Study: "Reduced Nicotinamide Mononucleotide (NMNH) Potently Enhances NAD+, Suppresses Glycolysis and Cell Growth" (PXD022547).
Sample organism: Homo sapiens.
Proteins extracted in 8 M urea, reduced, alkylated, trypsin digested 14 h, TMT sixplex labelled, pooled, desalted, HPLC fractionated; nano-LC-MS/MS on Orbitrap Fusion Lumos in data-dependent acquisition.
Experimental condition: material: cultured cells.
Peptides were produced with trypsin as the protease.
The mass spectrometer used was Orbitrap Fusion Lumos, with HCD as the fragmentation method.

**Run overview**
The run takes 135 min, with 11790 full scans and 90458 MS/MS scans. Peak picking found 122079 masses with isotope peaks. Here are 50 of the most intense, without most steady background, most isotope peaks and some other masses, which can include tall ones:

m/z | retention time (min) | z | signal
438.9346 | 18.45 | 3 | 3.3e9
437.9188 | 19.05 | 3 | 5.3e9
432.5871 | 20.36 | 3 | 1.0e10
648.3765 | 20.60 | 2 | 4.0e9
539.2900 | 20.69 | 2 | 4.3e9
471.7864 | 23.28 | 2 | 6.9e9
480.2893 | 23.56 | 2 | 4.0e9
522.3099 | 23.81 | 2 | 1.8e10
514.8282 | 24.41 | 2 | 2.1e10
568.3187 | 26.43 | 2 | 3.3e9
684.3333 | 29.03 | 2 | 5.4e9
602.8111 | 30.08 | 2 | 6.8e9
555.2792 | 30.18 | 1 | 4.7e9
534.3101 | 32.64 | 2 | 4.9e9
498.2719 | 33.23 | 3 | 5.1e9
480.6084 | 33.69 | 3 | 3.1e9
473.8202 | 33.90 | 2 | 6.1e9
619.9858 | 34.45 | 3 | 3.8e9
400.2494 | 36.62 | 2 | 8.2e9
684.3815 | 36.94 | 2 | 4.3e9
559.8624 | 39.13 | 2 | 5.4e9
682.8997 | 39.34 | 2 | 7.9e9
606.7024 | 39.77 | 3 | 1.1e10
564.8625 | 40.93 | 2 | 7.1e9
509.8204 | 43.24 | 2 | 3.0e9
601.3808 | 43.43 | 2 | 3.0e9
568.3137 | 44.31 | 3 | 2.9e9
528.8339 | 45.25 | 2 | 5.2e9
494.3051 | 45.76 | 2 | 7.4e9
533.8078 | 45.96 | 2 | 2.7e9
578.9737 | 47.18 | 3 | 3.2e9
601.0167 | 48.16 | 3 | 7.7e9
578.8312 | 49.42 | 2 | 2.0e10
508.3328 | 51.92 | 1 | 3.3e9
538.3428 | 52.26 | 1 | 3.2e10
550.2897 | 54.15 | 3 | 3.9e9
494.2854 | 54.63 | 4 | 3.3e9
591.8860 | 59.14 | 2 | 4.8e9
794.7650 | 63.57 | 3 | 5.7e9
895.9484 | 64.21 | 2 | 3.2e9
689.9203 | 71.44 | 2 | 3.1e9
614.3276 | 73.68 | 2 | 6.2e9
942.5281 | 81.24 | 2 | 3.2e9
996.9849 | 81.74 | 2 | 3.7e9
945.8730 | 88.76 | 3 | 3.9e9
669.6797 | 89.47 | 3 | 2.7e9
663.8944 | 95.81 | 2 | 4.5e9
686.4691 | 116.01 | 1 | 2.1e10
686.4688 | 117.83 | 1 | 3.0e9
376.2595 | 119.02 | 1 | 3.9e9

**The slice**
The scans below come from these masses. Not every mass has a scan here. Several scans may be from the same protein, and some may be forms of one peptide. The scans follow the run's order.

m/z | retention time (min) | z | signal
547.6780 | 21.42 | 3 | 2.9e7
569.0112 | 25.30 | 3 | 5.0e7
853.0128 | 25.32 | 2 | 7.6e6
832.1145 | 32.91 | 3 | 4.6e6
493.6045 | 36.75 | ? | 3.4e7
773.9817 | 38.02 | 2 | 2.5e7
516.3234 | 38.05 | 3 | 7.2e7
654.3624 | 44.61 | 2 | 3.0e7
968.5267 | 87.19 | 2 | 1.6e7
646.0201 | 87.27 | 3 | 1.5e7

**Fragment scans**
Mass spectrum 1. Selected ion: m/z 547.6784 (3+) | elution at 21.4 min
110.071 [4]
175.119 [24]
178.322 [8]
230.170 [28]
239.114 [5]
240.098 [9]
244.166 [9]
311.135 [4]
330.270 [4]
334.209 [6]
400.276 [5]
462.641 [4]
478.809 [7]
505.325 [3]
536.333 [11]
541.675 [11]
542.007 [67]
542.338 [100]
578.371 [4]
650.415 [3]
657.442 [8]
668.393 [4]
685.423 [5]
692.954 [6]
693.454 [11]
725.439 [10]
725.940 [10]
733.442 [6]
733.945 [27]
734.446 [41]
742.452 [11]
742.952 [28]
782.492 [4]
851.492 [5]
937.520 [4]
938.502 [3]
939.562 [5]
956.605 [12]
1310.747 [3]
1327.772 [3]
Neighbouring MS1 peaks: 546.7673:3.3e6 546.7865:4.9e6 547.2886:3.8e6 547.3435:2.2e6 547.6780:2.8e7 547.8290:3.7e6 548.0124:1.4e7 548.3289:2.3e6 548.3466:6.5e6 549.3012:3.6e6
Proposed sequence: QQAK[+229.1629]PVK[+229.1629]VER (more likely than not)
Protein: Hepatoma-derived growth factor-related protein 2 (HDGFL2, Q7Z4V5), if the peptide is right
Marked peaks:
m/z 175.12: y1
m/z 230.17: tag ion
m/z 239.11: b2-H2O
m/z 240.10: b2-NH3
m/z 311.14: b3-NH3
m/z 334.21: b4-H2O^2
m/z 478.81: y6^2
m/z 541.68: precursor-H2O^3
m/z 542.01: precursor-NH3^3
m/z 542.34: precursor-NH3^3 13C
m/z 657.44: y7^2
m/z 668.39: b4-NH3
m/z 685.42: b4
m/z 692.95: y8^2
m/z 725.44: b9-NH3^2
m/z 725.94: b9-NH3^2 13C
m/z 733.95: b9^2
m/z 734.45: b9^2 13C
m/z 782.49: internal PVK[+229.1629]VE
m/z 956.61: y6

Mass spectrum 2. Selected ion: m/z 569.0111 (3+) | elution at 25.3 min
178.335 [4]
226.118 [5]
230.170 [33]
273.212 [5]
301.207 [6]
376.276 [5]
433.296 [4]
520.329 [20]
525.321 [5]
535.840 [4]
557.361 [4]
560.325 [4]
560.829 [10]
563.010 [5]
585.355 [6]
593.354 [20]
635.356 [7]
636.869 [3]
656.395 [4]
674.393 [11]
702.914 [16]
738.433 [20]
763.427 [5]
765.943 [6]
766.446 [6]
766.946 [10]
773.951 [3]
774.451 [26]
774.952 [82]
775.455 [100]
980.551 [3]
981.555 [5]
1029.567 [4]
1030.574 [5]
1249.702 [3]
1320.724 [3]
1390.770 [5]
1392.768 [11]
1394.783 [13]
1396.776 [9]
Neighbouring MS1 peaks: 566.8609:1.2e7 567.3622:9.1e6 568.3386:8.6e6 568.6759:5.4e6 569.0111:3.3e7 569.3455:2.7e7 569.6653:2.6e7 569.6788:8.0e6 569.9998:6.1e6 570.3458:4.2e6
Proposed sequence: [+42.0106]-AGGK[+229.1629]AGK[+229.1629]DSGK[+229.1629] (almost certain)
Protein: Histone H2A.Z (H2AZ1, P0C0S5) (or a close relative)
Marked peaks:
m/z 230.17: tag ion
m/z 376.28: y1
m/z 433.30: y2
m/z 520.33: y3
m/z 525.32: y6^2
m/z 535.84: b7^2
m/z 557.36: a4
m/z 563.01: precursor-H2O^3
m/z 585.36: b4
m/z 593.35: b8^2
m/z 635.36: y4
m/z 636.87: b9^2
m/z 656.40: b5

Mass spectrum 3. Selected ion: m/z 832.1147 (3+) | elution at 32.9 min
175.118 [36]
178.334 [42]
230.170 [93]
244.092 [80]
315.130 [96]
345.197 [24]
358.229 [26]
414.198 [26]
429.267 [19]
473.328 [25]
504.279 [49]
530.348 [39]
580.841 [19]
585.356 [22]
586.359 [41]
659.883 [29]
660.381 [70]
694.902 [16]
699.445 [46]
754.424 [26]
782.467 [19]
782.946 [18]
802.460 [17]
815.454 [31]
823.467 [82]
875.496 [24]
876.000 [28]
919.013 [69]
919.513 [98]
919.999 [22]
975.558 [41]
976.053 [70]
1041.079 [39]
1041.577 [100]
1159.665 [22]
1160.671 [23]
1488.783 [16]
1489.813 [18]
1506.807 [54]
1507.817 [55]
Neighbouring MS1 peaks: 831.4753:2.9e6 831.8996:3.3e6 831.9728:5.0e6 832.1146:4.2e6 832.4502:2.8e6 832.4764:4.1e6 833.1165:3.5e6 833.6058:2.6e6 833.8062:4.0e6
Proposed sequence: DQAVMISGESGAGK[+229.1629]TEATK[+229.1629]R (highly likely)
Protein: Unconventional myosin-Ic (MYO1C, O00159)
Marked peaks:
m/z 175.12: y1
m/z 230.17: tag ion
m/z 244.09: b2
m/z 315.13: b3
m/z 414.20: b4
m/z 530.35: internal ATK[+229.1629]
m/z 782.47: y11^2
m/z 875.50: y13^2
m/z 876.00: y13^2 13C
m/z 919.01: y14^2
m/z 919.51: y14^2 13C
m/z 975.56: y15^2
m/z 976.05: y15^2 13C
m/z 1041.08: y16^2

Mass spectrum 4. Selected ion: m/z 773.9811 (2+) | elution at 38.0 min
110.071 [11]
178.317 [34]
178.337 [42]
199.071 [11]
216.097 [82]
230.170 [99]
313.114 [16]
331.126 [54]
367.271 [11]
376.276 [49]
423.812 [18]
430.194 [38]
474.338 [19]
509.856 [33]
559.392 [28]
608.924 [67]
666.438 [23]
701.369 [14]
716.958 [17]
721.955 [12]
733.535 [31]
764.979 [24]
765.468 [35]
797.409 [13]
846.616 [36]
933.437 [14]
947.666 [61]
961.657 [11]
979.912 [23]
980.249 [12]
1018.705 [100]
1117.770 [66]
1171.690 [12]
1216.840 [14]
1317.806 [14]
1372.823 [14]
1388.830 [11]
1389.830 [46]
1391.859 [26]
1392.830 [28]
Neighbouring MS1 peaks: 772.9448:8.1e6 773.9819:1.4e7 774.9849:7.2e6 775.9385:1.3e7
Proposed sequence: NTDVVATLK[+229.1629]K[+229.1629] (almost certain)
Protein: Hepatoma-derived growth factor-related protein 2 (HDGFL2, Q7Z4V5)
Marked peaks:
m/z 199.07: b2-NH3
m/z 216.10: b2
m/z 230.17: tag ion
m/z 313.11: b3-H2O
m/z 331.13: b3
m/z 376.28: y1
m/z 430.19: b4
m/z 509.86: y5^2
m/z 559.39: y6^2
m/z 608.92: y7^2
m/z 666.44: y8^2
m/z 716.96: y9^2
m/z 733.54: y2
m/z 764.98: precursor-H2O^2
m/z 765.47: precursor-NH3^2
m/z 797.41: b8-NH3
m/z 846.62: y3
m/z 947.67: y4
m/z 1018.71: y5
m/z 1117.77: y6
m/z 1171.69: b9
m/z 1216.84: y7

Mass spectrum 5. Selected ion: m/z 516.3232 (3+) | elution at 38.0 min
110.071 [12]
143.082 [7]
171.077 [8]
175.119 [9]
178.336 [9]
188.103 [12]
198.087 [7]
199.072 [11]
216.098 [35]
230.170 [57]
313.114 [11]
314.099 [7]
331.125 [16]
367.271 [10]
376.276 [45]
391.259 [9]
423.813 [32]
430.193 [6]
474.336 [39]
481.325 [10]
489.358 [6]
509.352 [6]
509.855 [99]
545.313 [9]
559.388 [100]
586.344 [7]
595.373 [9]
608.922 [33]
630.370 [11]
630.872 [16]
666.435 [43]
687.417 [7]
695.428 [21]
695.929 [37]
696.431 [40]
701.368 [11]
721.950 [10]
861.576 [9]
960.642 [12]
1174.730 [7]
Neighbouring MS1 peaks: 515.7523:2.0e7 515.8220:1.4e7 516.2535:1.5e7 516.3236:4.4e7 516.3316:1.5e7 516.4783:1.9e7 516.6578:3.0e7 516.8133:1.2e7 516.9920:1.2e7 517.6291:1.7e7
Same neutral mass as scan 4, in a different charge state and at about the same time. The peaks in common include scan 4's b2, b3, b4, y1, y5^2, y6^2, y7^2 and y8^2.
Proposed sequence: NTDVVATLK[+229.1629]K[+229.1629] (almost certain)
Protein: Hepatoma-derived growth factor-related protein 2 (HDGFL2, Q7Z4V5)
Marked peaks:
m/z 188.10: a2
m/z 198.09: b2-H2O
m/z 199.07: b2-NH3
m/z 216.10: b2
m/z 230.17: tag ion
m/z 313.11: b3-H2O
m/z 314.10: b3-NH3
m/z 331.13: b3
m/z 367.27: y2^2
m/z 376.28: y1
m/z 423.81: y3^2
m/z 430.19: b4
m/z 474.34: y4^2
m/z 509.86: y5^2
m/z 559.39: y6^2
m/z 586.34: b9^2
m/z 608.92: y7^2
m/z 666.44: y8^2

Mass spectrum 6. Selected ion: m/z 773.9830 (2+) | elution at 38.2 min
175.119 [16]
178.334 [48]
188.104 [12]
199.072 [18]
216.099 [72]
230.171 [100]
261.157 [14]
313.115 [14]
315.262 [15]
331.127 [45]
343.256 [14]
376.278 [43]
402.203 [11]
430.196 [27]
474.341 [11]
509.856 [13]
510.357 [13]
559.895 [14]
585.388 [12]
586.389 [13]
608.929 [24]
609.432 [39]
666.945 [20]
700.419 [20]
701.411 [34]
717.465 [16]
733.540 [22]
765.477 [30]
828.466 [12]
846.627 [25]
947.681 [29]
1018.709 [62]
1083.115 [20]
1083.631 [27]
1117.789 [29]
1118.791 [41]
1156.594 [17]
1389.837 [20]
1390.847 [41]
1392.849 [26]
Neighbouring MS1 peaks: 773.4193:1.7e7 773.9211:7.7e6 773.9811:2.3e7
The same neutral mass as scan 5, in a different charge state and at about the same time. Shared peaks include that scan's b2, b3, b4, y1, y5^2 and y7^2.
Proposed sequence: NTDVVATLK[+229.1629]K[+229.1629] (almost certain)
Protein: Hepatoma-derived growth factor-related protein 2 (HDGFL2, Q7Z4V5)
Marked peaks:
m/z 188.10: a2
m/z 199.07: b2-NH3
m/z 216.10: b2
m/z 230.17: tag ion
m/z 313.12: b3-H2O
m/z 331.13: b3
m/z 376.28: y1
m/z 402.20: a4
m/z 430.20: b4
m/z 509.86: y5^2
m/z 510.36: y5^2 13C
m/z 608.93: y7^2
m/z 733.54: y2
m/z 765.48: precursor-NH3^2
m/z 846.63: y3
m/z 947.68: y4
m/z 1018.71: y5
m/z 1117.79: y6
m/z 1118.79: y6 13C

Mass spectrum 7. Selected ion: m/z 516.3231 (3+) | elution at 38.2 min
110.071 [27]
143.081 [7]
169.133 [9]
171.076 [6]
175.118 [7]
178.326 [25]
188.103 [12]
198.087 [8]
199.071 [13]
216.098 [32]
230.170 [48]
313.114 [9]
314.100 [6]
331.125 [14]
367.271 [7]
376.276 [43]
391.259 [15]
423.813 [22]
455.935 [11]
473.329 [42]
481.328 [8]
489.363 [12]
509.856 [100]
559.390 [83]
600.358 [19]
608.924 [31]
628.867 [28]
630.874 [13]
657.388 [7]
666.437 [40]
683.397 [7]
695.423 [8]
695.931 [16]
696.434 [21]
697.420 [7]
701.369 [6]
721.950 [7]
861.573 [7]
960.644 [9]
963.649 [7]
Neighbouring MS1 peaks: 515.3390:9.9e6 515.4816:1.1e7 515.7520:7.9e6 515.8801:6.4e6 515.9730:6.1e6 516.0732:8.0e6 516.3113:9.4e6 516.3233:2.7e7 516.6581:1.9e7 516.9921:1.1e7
Same neutral mass as scan 4, in a different charge state and at about the same time. Shared peaks include scan 4's b2, b3, y1, y5^2, y6^2, y7^2 and y8^2.
Proposed sequence: NTDVVATLK[+229.1629]K[+229.1629] (almost certain)
Protein: Hepatoma-derived growth factor-related protein 2 (HDGFL2, Q7Z4V5)
Marked peaks:
m/z 188.10: a2
m/z 198.09: b2-H2O
m/z 199.07: b2-NH3
m/z 216.10: b2
m/z 230.17: tag ion
m/z 313.11: b3-H2O
m/z 314.10: b3-NH3
m/z 331.13: b3
m/z 367.27: y2^2
m/z 376.28: y1
m/z 423.81: y3^2
m/z 509.86: y5^2
m/z 559.39: y6^2
m/z 608.92: y7^2
m/z 666.44: y8^2

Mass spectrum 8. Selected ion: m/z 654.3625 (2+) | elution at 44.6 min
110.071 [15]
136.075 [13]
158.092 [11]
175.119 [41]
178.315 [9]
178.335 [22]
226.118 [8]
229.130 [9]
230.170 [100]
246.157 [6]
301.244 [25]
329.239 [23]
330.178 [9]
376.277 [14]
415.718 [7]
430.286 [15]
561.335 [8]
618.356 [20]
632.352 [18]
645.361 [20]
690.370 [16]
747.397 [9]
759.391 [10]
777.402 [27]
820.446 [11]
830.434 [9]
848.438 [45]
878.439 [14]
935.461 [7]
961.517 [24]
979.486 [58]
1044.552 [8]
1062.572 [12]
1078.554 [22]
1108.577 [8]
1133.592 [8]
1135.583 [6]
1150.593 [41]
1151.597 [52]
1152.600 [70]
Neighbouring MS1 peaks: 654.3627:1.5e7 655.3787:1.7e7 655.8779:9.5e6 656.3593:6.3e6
Proposed sequence: [+229.1629]-VTMESALTAR (almost certain)
Protein: Unconventional myosin-Ic (MYO1C, O00159)
Marked peaks:
m/z 158.09: y1-NH3
m/z 175.12: y1
m/z 229.13: y2-NH3
m/z 230.17: tag ion
m/z 246.16: y2
m/z 301.24: a1
m/z 329.24: b1
m/z 330.18: y3-NH3
m/z 430.29: b2
m/z 618.36: y6
m/z 645.36: precursor-H2O^2
m/z 690.37: b4
m/z 747.40: y7
m/z 759.39: b5-H2O
m/z 777.40: b5
m/z 820.45: a6
m/z 830.43: b6-H2O
m/z 848.44: b6
m/z 878.44: y8
m/z 961.52: b7
m/z 979.49: y9
m/z 1044.55: b8-H2O
m/z 1062.57: b8

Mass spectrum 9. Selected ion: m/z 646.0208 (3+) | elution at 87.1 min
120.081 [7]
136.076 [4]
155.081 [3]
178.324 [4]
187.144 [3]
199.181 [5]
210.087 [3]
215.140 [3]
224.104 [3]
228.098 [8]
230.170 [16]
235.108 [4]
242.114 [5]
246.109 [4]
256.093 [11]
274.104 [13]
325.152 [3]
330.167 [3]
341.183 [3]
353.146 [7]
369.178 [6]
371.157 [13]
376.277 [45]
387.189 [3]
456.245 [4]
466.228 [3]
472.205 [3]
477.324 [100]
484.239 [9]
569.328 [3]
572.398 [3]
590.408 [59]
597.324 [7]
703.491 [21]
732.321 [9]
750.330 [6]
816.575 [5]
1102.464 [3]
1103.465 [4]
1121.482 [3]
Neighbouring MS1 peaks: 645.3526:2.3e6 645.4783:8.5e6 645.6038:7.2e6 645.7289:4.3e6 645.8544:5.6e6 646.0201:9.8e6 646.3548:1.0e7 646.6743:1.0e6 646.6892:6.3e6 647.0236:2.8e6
Proposed sequence: DGTIDFTPGSELLITK[+229.1629] (almost certain)
Protein: Unconventional myosin-Ic (MYO1C, O00159)
Marked peaks:
m/z 120.08: Imm-F
m/z 155.08: internal PG
m/z 187.14: internal TI-CO
m/z 215.14: internal TI
m/z 224.10: internal PGS-H2O
m/z 230.17: tag ion
m/z 242.11: internal PGS
m/z 246.11: a3
m/z 256.09: b3-H2O
m/z 274.10: b3
m/z 330.17: internal TID
m/z 369.18: b4-H2O
m/z 371.16: internal PGSE
m/z 376.28: y1
m/z 387.19: b4
m/z 477.32: y2
m/z 484.24: internal PGSEL
m/z 572.40: y3-H2O
m/z 590.41: y3
m/z 597.32: internal PGSELL
m/z 703.49: y4
m/z 732.32: b7-H2O
m/z 750.33: b7
m/z 816.58: y5
m/z 1102.46: b11-H2O
m/z 1103.47: b11-H2O 13C

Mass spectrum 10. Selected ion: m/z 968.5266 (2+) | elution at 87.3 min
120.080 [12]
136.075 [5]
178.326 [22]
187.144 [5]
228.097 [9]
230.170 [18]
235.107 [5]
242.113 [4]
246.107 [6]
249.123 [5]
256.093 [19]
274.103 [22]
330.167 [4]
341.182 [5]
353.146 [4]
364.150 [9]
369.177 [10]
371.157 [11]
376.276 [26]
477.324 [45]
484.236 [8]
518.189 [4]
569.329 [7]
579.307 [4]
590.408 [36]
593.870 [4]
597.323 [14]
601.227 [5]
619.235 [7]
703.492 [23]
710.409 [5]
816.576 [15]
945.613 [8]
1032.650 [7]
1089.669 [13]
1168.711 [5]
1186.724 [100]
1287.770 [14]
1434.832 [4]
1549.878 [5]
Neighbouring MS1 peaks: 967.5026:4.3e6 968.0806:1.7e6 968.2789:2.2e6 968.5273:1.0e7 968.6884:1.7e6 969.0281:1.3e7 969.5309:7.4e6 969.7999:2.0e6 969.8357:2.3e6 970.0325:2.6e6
The same neutral mass as scan 9, in a different charge state and at about the same time. Recurring here: that scan's b3, y1, y2, y3, y4 and y5.
Proposed sequence: DGTIDFTPGSELLITK[+229.1629] (almost certain)
Protein: Unconventional myosin-Ic (MYO1C, O00159)
Marked peaks:
m/z 120.08: Imm-F
m/z 230.17: tag ion
m/z 242.11: internal PGS
m/z 246.11: a3
m/z 249.12: internal FT
m/z 256.09: b3-H2O
m/z 274.10: b3
m/z 330.17: internal TID
m/z 364.15: internal DFT
m/z 369.18: b4-H2O
m/z 371.16: internal PGSE
m/z 376.28: y1
m/z 477.32: y2
m/z 590.41: y3
m/z 593.87: y9^2
m/z 597.32: internal PGSELL
m/z 703.49: y4
m/z 816.58: y5
m/z 945.61: y6
m/z 1032.65: y7
m/z 1089.67: y8
m/z 1168.71: y9-H2O
m/z 1186.72: y9
m/z 1287.77: y10
m/z 1434.83: y11
m/z 1549.88: y12

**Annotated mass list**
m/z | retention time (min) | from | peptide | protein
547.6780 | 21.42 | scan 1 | QQAK[+229.1629]PVK[+229.1629]VER (uncertain) | HDGFL2, if the peptide is right
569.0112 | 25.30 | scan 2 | [+42.0106]-AGGK[+229.1629]AGK[+229.1629]DSGK[+229.1629] | H2AZ1 (or a close relative)
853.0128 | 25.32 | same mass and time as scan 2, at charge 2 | [+42.0106]-AGGK[+229.1629]AGK[+229.1629]DSGK[+229.1629] | H2AZ1 (or a close relative)
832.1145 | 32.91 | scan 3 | DQAVMISGESGAGK[+229.1629]TEATK[+229.1629]R | MYO1C
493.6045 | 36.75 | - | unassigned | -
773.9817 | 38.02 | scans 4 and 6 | NTDVVATLK[+229.1629]K[+229.1629] | HDGFL2
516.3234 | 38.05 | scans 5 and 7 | NTDVVATLK[+229.1629]K[+229.1629] | HDGFL2
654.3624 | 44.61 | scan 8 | [+229.1629]-VTMESALTAR | MYO1C
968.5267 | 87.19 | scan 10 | DGTIDFTPGSELLITK[+229.1629] | MYO1C
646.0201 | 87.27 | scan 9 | DGTIDFTPGSELLITK[+229.1629] | MYO1C

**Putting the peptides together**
- Scans 3, 8, 9 and 10: 3 peptides of Unconventional myosin-Ic (MYO1C, O00159). These scans cover residues 34-43, 133-152 and 1032-1047 of its 1063 residues.